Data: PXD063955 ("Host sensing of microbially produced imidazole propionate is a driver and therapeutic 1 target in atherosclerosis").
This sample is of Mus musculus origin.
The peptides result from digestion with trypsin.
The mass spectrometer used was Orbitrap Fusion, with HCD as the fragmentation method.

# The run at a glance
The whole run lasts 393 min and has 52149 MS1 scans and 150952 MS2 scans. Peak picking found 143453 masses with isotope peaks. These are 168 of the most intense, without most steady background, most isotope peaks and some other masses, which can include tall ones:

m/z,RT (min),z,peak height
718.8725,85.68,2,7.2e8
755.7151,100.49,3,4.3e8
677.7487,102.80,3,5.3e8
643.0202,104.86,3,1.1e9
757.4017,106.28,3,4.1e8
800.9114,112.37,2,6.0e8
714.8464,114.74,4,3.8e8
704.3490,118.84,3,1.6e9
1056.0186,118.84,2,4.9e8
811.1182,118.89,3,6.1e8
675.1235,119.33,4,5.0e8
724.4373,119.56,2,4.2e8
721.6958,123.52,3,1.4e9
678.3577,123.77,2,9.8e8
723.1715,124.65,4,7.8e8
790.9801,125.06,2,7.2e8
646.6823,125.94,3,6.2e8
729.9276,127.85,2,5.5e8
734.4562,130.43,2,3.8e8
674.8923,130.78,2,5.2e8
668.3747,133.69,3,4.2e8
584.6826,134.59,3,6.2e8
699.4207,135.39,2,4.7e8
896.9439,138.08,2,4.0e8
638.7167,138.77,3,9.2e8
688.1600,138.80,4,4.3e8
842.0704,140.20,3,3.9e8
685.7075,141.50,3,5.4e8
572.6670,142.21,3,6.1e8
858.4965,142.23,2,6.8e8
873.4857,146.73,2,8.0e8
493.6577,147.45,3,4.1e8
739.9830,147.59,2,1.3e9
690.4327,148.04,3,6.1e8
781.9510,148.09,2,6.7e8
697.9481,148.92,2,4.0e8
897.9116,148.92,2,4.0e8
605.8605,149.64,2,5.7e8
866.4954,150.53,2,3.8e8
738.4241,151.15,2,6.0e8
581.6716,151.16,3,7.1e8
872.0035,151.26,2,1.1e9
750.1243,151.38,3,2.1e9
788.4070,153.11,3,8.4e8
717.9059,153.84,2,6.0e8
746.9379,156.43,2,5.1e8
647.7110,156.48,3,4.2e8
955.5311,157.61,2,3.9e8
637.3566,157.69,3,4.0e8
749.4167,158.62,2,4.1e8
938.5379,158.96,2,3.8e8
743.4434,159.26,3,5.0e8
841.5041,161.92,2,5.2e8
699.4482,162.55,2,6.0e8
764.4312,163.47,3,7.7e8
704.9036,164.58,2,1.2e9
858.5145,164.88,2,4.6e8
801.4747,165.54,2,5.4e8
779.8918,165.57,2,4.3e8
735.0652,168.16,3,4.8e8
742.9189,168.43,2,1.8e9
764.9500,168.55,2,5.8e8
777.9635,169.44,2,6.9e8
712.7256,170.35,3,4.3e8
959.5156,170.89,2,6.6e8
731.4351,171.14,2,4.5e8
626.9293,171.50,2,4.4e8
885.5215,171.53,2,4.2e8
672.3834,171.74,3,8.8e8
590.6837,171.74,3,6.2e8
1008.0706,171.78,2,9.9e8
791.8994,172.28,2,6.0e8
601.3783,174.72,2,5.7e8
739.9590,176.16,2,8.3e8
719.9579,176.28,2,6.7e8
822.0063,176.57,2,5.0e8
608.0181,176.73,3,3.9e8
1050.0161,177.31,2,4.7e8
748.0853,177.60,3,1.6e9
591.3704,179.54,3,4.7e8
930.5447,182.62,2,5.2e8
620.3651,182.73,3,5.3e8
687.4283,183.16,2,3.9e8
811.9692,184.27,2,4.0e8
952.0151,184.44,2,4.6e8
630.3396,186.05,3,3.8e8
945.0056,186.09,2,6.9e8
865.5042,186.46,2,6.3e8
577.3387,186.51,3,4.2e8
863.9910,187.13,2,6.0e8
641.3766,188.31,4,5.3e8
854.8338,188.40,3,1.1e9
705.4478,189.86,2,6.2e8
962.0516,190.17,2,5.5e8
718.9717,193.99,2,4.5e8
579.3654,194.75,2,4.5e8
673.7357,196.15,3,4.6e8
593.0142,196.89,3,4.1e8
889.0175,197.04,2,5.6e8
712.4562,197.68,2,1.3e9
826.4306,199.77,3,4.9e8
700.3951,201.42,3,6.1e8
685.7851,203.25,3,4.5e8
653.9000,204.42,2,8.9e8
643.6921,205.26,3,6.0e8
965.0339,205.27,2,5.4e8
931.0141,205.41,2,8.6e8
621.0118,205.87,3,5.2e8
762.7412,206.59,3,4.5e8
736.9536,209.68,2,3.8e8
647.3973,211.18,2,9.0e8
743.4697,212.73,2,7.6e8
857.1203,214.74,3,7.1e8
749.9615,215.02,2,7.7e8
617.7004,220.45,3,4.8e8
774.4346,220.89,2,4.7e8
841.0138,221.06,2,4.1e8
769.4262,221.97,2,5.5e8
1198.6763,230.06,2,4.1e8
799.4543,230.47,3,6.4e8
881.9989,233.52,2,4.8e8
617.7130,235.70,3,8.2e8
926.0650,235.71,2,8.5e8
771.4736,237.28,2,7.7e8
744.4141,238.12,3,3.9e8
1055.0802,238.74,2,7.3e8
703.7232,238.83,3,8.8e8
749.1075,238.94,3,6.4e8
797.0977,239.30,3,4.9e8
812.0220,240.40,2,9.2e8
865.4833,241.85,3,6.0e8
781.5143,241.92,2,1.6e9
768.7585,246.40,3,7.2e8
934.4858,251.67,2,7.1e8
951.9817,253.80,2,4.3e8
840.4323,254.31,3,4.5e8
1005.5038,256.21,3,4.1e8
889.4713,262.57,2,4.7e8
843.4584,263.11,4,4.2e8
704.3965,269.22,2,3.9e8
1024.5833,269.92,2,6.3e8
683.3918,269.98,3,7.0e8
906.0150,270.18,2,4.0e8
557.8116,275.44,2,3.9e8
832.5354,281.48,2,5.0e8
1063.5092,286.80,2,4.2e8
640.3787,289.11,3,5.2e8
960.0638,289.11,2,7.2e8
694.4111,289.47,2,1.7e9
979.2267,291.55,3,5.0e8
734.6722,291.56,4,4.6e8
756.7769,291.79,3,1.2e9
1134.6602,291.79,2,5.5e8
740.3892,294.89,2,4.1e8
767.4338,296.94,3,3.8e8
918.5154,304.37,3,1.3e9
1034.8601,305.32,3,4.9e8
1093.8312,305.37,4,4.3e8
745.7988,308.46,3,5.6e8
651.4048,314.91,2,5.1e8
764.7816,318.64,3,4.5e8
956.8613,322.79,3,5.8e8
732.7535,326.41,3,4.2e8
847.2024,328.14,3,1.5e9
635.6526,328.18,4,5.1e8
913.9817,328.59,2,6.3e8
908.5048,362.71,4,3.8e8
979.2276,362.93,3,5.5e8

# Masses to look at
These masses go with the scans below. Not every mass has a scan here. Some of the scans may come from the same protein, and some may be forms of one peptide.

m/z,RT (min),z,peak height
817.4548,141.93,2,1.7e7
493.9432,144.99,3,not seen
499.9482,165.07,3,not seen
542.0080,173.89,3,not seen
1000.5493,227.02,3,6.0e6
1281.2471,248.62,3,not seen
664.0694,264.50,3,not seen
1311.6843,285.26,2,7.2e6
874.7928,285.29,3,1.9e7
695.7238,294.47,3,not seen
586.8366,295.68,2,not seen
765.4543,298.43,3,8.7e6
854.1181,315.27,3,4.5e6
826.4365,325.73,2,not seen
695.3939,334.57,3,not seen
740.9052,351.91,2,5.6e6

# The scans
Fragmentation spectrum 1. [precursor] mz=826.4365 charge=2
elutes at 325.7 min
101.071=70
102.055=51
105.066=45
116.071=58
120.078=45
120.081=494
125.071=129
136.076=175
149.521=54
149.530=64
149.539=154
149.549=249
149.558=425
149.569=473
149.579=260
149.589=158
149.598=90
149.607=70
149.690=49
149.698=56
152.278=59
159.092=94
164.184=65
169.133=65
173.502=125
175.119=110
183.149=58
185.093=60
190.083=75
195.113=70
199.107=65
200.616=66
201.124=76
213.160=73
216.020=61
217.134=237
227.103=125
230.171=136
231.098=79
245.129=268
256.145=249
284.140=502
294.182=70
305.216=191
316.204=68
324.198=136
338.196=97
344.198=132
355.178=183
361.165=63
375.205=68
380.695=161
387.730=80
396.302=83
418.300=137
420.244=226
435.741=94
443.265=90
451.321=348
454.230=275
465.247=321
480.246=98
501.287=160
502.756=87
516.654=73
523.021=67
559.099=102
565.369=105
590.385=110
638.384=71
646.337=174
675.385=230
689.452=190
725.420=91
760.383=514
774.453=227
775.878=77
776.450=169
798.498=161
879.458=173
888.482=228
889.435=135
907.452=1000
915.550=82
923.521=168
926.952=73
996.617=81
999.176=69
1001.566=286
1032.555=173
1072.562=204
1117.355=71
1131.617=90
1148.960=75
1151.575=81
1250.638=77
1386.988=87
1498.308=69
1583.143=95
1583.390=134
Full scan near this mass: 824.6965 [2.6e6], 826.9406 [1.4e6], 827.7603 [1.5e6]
Ion assignments:
- y2 +GN, 190.08
- b1 +[+304.2071]-D, 420.24
- b3 +PE, 646.34
- b4 +N, 760.38
- b5 +F, 907.45
- b7 +PF, 1151.58
- b8 +V, 1250.64
- b5-H2O, 889.44
- a5, 879.46
- imm(E), 102.06
- imm(F), 120.08
- intact tag, 305.22
Putative IDs:
1) [+304.2071]-DPENFPFVVLGN (confidence 0.99)

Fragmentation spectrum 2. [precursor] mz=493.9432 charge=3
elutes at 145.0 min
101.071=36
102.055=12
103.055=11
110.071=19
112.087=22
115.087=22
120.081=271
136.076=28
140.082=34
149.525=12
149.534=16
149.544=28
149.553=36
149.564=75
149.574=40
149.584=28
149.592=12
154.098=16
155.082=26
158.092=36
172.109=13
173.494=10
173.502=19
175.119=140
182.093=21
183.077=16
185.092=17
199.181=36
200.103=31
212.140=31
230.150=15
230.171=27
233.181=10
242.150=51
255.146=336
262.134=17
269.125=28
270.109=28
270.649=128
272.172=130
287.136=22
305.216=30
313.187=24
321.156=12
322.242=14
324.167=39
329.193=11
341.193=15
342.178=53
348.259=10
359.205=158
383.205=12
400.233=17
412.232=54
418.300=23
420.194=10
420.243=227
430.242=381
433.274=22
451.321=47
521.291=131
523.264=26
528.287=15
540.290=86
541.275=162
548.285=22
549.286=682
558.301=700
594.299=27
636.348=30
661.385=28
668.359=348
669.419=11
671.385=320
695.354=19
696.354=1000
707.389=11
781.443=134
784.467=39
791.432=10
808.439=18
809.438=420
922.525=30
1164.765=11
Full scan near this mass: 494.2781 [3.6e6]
Ion assignments:
- y1 +R, 175.12
- y2 +P, 272.17
- y3 +S, 359.21
- y4 +A, 430.24
- y5 +Q, 558.30
- y6 +I, 671.39
- y7 +L, 784.47
- b1 +[+304.2071]-D, 420.24
- b2 +E, 549.29
- b3 +F, 696.35
- b4 +L, 809.44
- b5 +I, 922.53
- y1-NH3, 158.09
- y2-NH3, 255.15
- y3-H2O, 341.19
- y3-NH3, 342.18
- y4-H2O, 412.23
- y5-H2O, 540.29
- y5-NH3, 541.28
- y5-H2O 2+, 270.65
- b4-H2O, 791.43
- a2, 521.29
- a3, 668.36
- a4, 781.44
- internal-QA-CO, 172.11
- internal-SP, 185.09
- internal-QA, 200.10
- internal-IQ, 242.15
- internal-QAS-H2O, 269.13
- internal-QAS, 287.14
- internal-IQA, 313.19
- imm(Q), 101.07
- imm(E), 102.06
- imm(R-NH3), 112.09
- imm(F), 120.08
- intact tag, 305.22
Putative IDs:
1) [+304.2071]-DEFLIQASPR (confidence 0.99)

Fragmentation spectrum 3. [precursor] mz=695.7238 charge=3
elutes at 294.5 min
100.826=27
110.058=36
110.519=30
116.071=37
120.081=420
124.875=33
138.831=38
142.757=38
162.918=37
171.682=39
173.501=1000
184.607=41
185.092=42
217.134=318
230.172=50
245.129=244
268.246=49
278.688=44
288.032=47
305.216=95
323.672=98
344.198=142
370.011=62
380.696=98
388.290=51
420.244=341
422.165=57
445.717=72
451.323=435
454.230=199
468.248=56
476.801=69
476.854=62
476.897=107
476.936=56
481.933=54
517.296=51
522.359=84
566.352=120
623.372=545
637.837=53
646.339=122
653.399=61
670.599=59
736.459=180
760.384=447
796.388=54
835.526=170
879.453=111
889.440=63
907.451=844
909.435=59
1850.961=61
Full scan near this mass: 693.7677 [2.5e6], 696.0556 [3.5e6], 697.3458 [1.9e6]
Relative to scan 1, the neutral mass is about 433.29 Da heavier. Shared peaks include scan 1's b1, b3, b4 and b5. Shifted by that mass: scan 1's y2 to 623.37 (y3 here).
Ion assignments:
- y1 +K[+304.2071], 451.32
- y2 +N[+0.9840], 566.35
- y3 +G, 623.37
- y4 +L, 736.46
- y5 +V, 835.53
- b1 +[+304.2071]-D, 420.24
- b2 +P, 517.30
- b3 +E, 646.34
- b4 +N, 760.38
- b5 +F, 907.45
- b5-H2O, 889.44
- a5, 879.45
- internal-FP-CO, 217.13
- internal-FP, 245.13
- internal-PFV, 344.20
- imm(F), 120.08
- intact tag, 305.22
Putative IDs:
1) [+304.2071]-DPENFPFVVLGN[+0.9840]K[+304.2071] (confidence 0.99)

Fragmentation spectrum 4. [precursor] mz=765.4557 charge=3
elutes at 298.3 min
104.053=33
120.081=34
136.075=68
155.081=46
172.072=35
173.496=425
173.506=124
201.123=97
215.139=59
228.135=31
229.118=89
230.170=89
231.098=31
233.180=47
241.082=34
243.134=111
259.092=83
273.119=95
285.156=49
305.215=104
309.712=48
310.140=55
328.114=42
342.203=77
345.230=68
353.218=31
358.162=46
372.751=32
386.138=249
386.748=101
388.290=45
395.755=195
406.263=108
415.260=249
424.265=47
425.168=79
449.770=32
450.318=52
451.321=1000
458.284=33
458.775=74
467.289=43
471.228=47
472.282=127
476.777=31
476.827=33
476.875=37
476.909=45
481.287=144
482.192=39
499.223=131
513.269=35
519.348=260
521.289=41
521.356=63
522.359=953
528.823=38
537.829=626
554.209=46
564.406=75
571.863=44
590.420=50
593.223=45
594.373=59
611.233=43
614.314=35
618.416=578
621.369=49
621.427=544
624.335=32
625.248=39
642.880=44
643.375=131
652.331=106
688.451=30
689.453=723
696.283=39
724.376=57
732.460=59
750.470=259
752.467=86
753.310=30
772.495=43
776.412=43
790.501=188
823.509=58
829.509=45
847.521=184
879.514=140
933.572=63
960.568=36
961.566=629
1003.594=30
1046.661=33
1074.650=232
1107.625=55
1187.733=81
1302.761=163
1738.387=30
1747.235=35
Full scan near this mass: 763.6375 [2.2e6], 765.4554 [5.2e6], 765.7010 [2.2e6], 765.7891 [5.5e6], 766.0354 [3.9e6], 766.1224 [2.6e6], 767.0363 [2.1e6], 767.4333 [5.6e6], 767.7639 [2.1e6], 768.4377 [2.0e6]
Ion assignments:
- y1 +K[+304.2071], 451.32
- y2 +A, 522.36
- y3 +V, 621.43
- y4 +E, 750.47
- y5 +E, 879.51
- y7 +DL, 1107.63
- b1 +[+304.2071]-T, 406.26
- b2 +L, 519.35
- b3 +V, 618.42
- b4 +A, 689.45
- b5 +T, 790.50
- b6 +G, 847.52
- b7 +N, 961.57
- b8 +L, 1074.65
- b9 +L, 1187.73
- b10 +D, 1302.76
- y4-H2O, 732.46
- b5-H2O, 772.50
- b6-H2O, 829.51
- a3, 590.42
- a7, 933.57
- a8, 1046.66
- internal-GN, 172.07
- internal-LD-CO, 201.12
- internal-LE-CO, 215.14
- internal-NL, 228.14
- internal-LD, 229.12
- internal-EE-CO, 231.10
- internal-EE-H2O, 241.08
- internal-LE, 243.13
- internal-EE, 259.09
- internal-TGN, 273.12
- internal-GNL, 285.16
- internal-LLD, 342.20
- internal-DLE, 358.16
- intact tag, 305.22
Putative IDs:
1) [+304.2071]-TLVATGNLLDLEEVAK[+304.2071] (confidence 0.99)

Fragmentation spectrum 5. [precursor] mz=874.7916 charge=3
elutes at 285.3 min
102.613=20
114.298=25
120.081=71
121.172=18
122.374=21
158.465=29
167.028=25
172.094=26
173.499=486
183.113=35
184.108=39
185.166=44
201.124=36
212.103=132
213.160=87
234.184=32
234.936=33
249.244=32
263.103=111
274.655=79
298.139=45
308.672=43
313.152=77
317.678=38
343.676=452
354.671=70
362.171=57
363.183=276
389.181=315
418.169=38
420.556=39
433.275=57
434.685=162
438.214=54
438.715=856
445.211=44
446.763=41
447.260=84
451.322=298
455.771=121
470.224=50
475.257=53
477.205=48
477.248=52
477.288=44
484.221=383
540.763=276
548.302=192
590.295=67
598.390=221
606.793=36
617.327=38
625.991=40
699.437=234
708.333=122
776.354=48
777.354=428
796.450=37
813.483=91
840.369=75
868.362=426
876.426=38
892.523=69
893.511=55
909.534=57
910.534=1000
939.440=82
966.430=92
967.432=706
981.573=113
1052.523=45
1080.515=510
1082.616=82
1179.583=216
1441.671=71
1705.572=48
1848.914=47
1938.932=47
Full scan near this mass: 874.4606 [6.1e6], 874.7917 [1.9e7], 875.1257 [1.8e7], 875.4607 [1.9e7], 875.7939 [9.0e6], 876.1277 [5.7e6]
Ion assignments:
- y1 +K[+304.2071], 451.32
- y2 +F, 598.39
- y3 +T, 699.44
- y4 +N, 813.48
- y5 +P, 910.53
- y5 2+, 455.77
- y6 +A, 981.57
- y7 +T, 1082.62
- b2 +[+304.2071]-GA, 433.28
- b3 +D, 548.30
- b4 +C[+57.0215], 708.33
- b5 +C[+57.0215], 868.36
- b6 +V, 967.43
- b7 +L, 1080.52
- b8 +V, 1179.58
- b10 +FD, 1441.67
- y4-NH3, 796.45
- y5-H2O, 892.52
- y5-NH3, 893.51
- y5-H2O 2+, 446.76
- y5-NH3 2+, 447.26
- a5, 840.37
- a6, 939.44
- a7, 1052.52
- internal-VT-H2O, 183.11
- internal-PN-CO, 184.11
- internal-VL-CO, 185.17
- internal-VT, 201.12
- internal-PN, 212.10
- internal-VL, 213.16
- internal-FD, 263.10
- internal-PNT, 313.15
- internal-VFD, 362.17
- internal-LVFD, 475.26
- imm(F), 120.08
Putative IDs:
1) [+304.2071]-GADC[+57.0215]C[+57.0215]VLVFDVTAPNTFK[+304.2071] (confidence 0.99)

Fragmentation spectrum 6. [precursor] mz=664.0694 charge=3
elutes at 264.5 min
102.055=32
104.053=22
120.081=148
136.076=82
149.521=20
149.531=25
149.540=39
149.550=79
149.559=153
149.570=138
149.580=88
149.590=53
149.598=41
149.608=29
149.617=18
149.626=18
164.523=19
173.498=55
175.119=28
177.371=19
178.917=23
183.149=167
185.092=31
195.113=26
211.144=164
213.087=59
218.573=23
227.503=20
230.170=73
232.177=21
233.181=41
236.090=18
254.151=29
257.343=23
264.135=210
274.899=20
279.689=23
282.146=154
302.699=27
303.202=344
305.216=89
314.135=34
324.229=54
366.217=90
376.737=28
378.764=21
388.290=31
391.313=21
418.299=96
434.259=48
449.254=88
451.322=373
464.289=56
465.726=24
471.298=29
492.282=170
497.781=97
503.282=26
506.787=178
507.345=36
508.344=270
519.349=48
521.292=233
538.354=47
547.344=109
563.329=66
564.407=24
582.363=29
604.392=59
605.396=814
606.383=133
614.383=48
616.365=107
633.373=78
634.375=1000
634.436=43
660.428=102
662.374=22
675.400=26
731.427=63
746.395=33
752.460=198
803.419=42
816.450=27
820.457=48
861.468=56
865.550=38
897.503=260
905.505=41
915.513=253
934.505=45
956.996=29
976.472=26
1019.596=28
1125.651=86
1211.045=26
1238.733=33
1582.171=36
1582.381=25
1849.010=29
Ion assignments:
- y1 +K[+304.2071], 451.32
- y2 +G, 508.34
- y3 +P, 605.40
- y3 2+, 303.20
- y4 +F, 752.46
- y4 2+, 376.74
- y5 +L, 865.55
- b1 +[+304.2071]-E, 434.26
- b2 +S, 521.29
- b3 +L, 634.38
- b4 +P, 731.43
- b6 +PS, 915.51
- b8 +PL, 1125.65
- b9 +L, 1238.73
- b2-H2O, 503.28
- b3-H2O, 616.37
- b6-H2O, 897.50
- a3, 606.38
- internal-LP-CO, 183.15
- internal-PS, 185.09
- internal-PP, 195.11
- internal-LP, 211.14
- internal-PPS-H2O, 264.14
- internal-PPS, 282.15
- internal-PLL, 324.23
- internal-PLLF, 471.30
- internal-PPSPL, 492.28
- imm(E), 102.06
- imm(F), 120.08
- intact tag, 305.22
Putative IDs:
1) [+304.2071]-ESLPPSPLLFPGK[+304.2071] (confidence 0.99)

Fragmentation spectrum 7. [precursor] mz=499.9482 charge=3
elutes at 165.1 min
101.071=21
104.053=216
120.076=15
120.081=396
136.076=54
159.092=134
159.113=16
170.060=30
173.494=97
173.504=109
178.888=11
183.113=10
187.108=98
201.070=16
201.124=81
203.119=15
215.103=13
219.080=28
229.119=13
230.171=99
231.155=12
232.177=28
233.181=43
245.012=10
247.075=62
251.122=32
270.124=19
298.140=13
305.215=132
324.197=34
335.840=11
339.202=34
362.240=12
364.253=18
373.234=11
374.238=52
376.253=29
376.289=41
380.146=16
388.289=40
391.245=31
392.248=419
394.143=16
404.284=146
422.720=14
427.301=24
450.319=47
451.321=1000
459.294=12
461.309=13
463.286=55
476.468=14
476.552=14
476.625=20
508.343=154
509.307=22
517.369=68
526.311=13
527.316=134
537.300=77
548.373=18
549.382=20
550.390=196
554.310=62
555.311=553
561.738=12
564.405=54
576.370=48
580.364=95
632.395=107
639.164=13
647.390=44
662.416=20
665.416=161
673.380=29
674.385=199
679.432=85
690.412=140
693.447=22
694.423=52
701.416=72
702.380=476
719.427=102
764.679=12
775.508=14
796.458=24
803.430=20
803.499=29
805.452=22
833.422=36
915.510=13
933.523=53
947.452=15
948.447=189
Ion assignments:
- y1 +K[+304.2071], 451.32
- y2 +V, 550.39
- y3 +D, 665.42
- y4 +M, 796.46
- b1 +[+304.2071]-S, 392.25
- b2 +Y, 555.31
- b3 +F, 702.38
- b4 +M, 833.42
- b5 +D, 948.45
- b2-H2O, 537.30
- a1, 364.25
- a2, 527.32
- a3, 674.39
- internal-DV-CO, 187.11
- internal-DV, 215.10
- internal-MD-CO, 219.08
- internal-MD, 247.08
- internal-FMD, 394.14
- imm(M), 104.05
- imm(F), 120.08
- imm(Y), 136.08
- intact tag, 305.22
Putative IDs:
1) [+304.2071]-SYFMDVK[+304.2071] (confidence 0.99)

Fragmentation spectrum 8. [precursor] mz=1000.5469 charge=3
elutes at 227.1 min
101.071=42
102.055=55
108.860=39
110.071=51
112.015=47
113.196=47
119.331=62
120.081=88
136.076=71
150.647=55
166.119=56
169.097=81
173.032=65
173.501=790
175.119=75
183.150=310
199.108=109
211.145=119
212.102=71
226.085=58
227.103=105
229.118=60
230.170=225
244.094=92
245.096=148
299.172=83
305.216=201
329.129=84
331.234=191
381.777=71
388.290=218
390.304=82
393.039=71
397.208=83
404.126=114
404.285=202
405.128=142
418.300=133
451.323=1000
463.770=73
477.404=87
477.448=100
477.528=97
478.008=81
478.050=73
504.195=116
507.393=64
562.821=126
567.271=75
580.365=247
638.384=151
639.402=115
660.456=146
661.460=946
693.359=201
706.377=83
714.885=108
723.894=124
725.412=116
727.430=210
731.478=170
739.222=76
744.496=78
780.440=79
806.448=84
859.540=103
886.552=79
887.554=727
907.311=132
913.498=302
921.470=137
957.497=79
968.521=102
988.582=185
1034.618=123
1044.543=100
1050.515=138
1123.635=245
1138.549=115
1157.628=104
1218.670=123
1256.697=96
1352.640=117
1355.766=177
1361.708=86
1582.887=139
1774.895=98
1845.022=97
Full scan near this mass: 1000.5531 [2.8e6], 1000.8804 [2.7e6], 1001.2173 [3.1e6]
Ion assignments:
- y1 +K[+304.2071], 451.32
- y3 +PI, 661.46
- y3 2+, 331.23
- y5 +PE, 887.55
- y6 +F, 1034.62
- b3 +NAL, 299.17
- b4 +K[+304.2071], 731.48
- b5 +Q, 859.54
- b6 +E, 988.58
- b8 +TE, 1218.67
- b10 2+ +VE, 723.89
- b11 2+ +L, 780.44
- b10-H2O 2+, 714.89
- imm(Q), 101.07
- imm(E), 102.06
- imm(F), 120.08
- imm(Y), 136.08
- intact tag, 305.22
Putative IDs:
1) NALK[+304.2071]QETEVELYNEFPEPIK[+304.2071] (confidence 0.99)

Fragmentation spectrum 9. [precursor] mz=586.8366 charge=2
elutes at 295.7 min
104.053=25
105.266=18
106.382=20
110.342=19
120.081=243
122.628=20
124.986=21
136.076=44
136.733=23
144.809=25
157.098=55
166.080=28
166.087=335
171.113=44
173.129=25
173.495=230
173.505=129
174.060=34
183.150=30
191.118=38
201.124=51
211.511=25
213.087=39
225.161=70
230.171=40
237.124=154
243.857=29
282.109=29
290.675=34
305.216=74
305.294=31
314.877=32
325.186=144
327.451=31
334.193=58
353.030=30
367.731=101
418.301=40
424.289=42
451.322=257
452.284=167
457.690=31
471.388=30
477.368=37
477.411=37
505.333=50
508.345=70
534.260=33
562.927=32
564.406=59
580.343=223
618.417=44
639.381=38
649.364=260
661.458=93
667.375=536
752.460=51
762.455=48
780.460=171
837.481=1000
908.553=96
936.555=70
Ion assignments:
- y1 +F, 166.09
- y2 +A, 237.12
- b1 +[+304.2071]-F, 452.28
- b2 +Q, 580.34
- b3 +S, 667.38
- b4 +L, 780.46
- b5 +G, 837.48
- b6 +V, 936.56
- b3-H2O, 649.36
- b4-H2O, 762.46
- a1, 424.29
- a3, 639.38
- a4, 752.46
- a6, 908.55
- internal-GV, 157.10
- internal-LG, 171.11
- internal-SL-CO, 173.13
- internal-SL, 201.12
- imm(F), 120.08
- intact tag, 305.22
Putative IDs:
1) [+304.2071]-FQSLGVAF (confidence 0.99)

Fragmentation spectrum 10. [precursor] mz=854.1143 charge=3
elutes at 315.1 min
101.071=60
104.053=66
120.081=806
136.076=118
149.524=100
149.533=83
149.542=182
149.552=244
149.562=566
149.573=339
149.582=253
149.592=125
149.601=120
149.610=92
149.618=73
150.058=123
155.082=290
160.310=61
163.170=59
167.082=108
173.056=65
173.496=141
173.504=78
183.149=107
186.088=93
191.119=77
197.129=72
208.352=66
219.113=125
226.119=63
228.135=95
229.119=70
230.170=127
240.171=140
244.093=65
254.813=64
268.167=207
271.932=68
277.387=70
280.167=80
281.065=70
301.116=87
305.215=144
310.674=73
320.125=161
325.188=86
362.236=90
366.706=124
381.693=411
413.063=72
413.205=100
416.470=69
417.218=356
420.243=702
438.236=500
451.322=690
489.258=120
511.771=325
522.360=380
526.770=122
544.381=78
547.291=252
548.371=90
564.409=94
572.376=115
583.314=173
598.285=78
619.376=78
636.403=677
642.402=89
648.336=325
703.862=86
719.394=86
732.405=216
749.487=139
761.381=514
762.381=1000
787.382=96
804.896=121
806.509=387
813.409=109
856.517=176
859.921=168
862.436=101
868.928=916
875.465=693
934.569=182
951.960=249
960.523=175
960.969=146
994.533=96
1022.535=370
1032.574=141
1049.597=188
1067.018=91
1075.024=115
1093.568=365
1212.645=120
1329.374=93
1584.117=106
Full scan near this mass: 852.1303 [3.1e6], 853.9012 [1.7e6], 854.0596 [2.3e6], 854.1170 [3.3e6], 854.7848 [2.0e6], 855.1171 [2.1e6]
Ion assignments:
- y1 +K[+304.2071], 451.32
- y2 +A, 522.36
- y3 +N, 636.40
- y4 +I, 749.49
- y5 +G, 806.51
- y7 +GA, 934.57
- y8 +D, 1049.60
- b1 +[+304.2071]-D, 420.24
- b3 +PM, 648.34
- b4 +N, 762.38
- b5 +L, 875.47
- b6 +F, 1022.54
- b7 +A, 1093.57
- y3-NH3, 619.38
- y8-NH3, 1032.57
- a6, 994.53
- internal-GAG, 186.09
- internal-DGA, 244.09
- internal-DGAG, 301.12
- internal-FGD, 320.13
- imm(M), 104.05
- imm(F), 120.08
- intact tag, 305.22
Putative IDs:
1) [+304.2071]-DPMNLFAFGDVDGAGINAK[+304.2071] (confidence 0.99)

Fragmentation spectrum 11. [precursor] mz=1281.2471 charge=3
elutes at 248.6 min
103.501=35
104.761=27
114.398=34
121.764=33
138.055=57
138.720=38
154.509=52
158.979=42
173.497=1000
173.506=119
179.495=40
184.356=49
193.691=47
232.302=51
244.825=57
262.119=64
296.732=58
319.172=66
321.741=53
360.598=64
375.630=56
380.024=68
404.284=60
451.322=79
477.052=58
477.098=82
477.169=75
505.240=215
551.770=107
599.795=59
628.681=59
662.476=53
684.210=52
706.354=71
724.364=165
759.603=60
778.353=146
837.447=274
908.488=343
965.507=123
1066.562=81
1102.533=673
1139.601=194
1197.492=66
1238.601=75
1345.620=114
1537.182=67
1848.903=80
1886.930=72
Ion assignments:
- y3 +SGR, 319.17
- y5 +GE, 505.24
- y7 +C[+57.0215]I, 778.35
- y11, 1102.53
- y11 2+, 551.77
- y13 +NE, 1345.62
- b4, 724.36
- b5 +L, 837.45
- b6 +A, 908.49
- b7 +G, 965.51
- b8 +T, 1066.56
- b10 +GD, 1238.60
- b4-H2O, 706.35
- internal-FN, 262.12
Putative IDs:
1) [+304.2071]-GC[+57.0215]TTLAGTGDASDASSSFAESAFNEPGGLC[+57.0215]IGESGR at M+1 (confidence 0.90)

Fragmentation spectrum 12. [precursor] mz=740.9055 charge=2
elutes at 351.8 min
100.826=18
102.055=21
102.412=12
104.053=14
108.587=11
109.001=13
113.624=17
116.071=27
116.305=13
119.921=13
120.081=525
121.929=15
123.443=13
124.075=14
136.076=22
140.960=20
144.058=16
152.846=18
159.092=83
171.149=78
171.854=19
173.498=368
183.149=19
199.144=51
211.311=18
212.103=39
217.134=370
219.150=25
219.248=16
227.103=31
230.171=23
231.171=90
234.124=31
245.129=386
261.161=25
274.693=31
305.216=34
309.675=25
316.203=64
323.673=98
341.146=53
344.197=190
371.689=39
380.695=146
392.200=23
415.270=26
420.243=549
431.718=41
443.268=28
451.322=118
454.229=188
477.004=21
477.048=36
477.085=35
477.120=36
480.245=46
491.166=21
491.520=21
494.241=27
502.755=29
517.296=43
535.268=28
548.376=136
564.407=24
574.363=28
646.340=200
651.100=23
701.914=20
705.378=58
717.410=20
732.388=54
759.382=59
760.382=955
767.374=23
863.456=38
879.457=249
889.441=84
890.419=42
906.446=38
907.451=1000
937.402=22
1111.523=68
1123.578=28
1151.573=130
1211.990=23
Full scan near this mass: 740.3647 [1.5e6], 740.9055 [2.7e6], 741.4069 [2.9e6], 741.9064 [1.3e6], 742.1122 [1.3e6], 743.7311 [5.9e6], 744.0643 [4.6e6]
Compared with scan 1, the neutral mass is about 171.06 Da lighter. Shared peaks include scan 1's b1, b3, b4, b5 and b7.
Ion assignments:
- y2 +VL, 231.17
- y5 +PFV, 574.36
- b1 +[+304.2071]-D, 420.24
- b2 +P, 517.30
- b3 +E, 646.34
- b4 +N, 760.38
- b5 +F, 907.45
- b7 +PF, 1151.57
- b5-H2O, 889.44
- b5-NH3, 890.42
- a5, 879.46
- a7, 1123.58
- precursor-NH3 2+, 732.39
- internal-VV-CO, 171.15
- internal-VV, 199.14
- internal-FP-CO, 217.13
- internal-PE, 227.10
- internal-FP, 245.13
- internal-PEN, 341.15
- internal-PFV, 344.20
- internal-FPF, 392.20
- internal-PFVV, 443.27
- imm(E), 102.06
- imm(F), 120.08
- intact tag, 305.22
Putative IDs:
1) [+304.2071]-DPENFPFVVL (confidence 0.99)

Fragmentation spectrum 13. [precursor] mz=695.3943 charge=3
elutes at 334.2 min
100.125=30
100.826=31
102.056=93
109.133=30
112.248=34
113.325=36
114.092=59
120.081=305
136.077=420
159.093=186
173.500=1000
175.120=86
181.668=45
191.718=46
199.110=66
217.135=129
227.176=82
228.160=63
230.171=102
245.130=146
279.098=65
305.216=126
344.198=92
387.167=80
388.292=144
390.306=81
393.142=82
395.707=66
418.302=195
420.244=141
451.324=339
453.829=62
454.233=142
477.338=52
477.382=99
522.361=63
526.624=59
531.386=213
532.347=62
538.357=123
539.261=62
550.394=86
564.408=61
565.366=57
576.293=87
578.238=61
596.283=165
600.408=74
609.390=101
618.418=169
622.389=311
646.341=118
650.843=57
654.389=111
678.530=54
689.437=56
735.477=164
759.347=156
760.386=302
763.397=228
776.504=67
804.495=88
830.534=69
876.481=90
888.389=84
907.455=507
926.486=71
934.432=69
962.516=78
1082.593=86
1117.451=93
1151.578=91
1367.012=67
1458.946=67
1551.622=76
Compared with scan 3, this peptide measures about 0.99 Da lighter. The peaks in common include that scan's b1, b3, b4, b5 and y1. Moved by the same mass: scan 3's y2 to 565.37, y3 to 622.39, y4 to 735.48.
Ion assignments:
- y1 +K[+304.2071], 451.32
- y2 +N, 565.37
- y3 +G, 622.39
- y4 +L, 735.48
- b1 +[+304.2071]-D, 420.24
- b3 +PE, 646.34
- b4 +N, 760.39
- b5 +F, 907.46
- b7 +PF, 1151.58
- y9-NH3 2+, 654.39
- internal-PFV, 344.20
- imm(E), 102.06
- imm(F), 120.08
- intact tag, 305.22
Putative IDs:
1) [+304.2071]-DPENFPFVVLGNK[+304.2071] (confidence 0.99)

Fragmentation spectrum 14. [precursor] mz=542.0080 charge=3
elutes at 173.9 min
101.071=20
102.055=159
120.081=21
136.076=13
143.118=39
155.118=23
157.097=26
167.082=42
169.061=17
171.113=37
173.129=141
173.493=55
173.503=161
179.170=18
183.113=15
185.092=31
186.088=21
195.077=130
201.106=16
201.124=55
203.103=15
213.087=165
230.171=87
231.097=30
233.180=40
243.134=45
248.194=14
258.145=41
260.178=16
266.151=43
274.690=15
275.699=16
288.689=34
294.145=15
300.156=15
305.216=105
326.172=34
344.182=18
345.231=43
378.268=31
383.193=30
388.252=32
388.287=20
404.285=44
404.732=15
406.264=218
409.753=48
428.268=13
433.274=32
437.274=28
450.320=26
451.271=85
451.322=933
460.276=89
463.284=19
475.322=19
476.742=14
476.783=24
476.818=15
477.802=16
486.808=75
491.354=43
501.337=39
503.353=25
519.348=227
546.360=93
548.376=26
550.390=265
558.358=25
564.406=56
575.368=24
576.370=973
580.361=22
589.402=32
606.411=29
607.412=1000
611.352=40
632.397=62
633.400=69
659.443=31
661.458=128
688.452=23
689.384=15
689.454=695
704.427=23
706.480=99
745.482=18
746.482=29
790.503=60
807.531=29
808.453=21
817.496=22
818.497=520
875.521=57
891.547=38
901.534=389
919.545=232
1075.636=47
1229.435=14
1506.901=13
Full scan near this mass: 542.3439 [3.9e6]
Ion assignments:
- b1 +[+304.2071]-T, 406.26
- b2 +G, 463.28
- b3 +I, 576.37
- b4 +L, 689.45
- b3-H2O, 558.36
- a1, 378.27
- a3, 548.38
- a4, 661.46
- imm(Q), 101.07
- imm(E), 102.06
- intact tag, 305.22
Putative IDs:
1) [+304.2071]-TGILQEAK[+304.2071]R (confidence 0.45)
2) [+304.2071]-TLSREAPLK[+304.2071] at M+1 (confidence 0.15)
The fragments do not clearly separate these candidates.
Probably mixed in: [+304.2071]-TIGLETVGVK[+304.2071], 3+, precursor 542.34. Ions: y1 451.32, b2 519.35, y2 550.39, y3 607.41, y4 706.48, y5 807.53, b5 818.50, b6 919.55, b8 1075.64

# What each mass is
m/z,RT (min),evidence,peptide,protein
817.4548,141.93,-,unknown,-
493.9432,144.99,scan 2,[+304.2071]-DEFLIQASPR,Rab7a
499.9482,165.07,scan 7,[+304.2071]-SYFMDVK[+304.2071],Rps27 (or a close relative)
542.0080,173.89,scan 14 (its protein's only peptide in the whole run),[+304.2071]-TGILQEAK[+304.2071]R (only a guess),"Synpo2, if the peptide is right (rests on one peptide)"
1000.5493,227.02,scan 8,NALK[+304.2071]QETEVELYNEFPEPIK[+304.2071],Rab7a
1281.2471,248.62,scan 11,[+304.2071]-GC[+57.0215]TTLAGTGDASDASSSFAESAFNEPGGLC[+57.0215]IGESGR at M+1,Nhlrc2
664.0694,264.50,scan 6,[+304.2071]-ESLPPSPLLFPGK[+304.2071],Nhlrc2
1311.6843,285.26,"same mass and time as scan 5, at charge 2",[+304.2071]-GADC[+57.0215]C[+57.0215]VLVFDVTAPNTFK[+304.2071],Rab7a
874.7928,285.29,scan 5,[+304.2071]-GADC[+57.0215]C[+57.0215]VLVFDVTAPNTFK[+304.2071],Rab7a
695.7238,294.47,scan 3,[+304.2071]-DPENFPFVVLGN[+0.9840]K[+304.2071],Rab7a
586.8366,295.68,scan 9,[+304.2071]-FQSLGVAF,Rab7a
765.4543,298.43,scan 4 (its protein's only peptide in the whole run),[+304.2071]-TLVATGNLLDLEEVAK[+304.2071],Ldlrap1 (rests on one peptide)
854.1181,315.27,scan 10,[+304.2071]-DPMNLFAFGDVDGAGINAK[+304.2071],Nhlrc2
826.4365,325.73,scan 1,[+304.2071]-DPENFPFVVLGN,Rab7a
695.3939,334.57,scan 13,[+304.2071]-DPENFPFVVLGNK[+304.2071],Rab7a
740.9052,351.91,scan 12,[+304.2071]-DPENFPFVVL,Rab7a

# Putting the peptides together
- Scans 1, 2, 3, 5, 8, 9, 12 and 13: 7 peptides of Ras-related protein Rab-7a (Rab7a, P51150). These scans cover residues 70-77, 80-97, 104-126 and 172-191 of its 207 residues.
- Scans 6, 10 and 11: 3 peptides of NHL repeat-containing protein 2 (Nhlrc2, Q8BZW8). These scans cover residues 216-228, 455-473 and 508-543 of its 725 residues.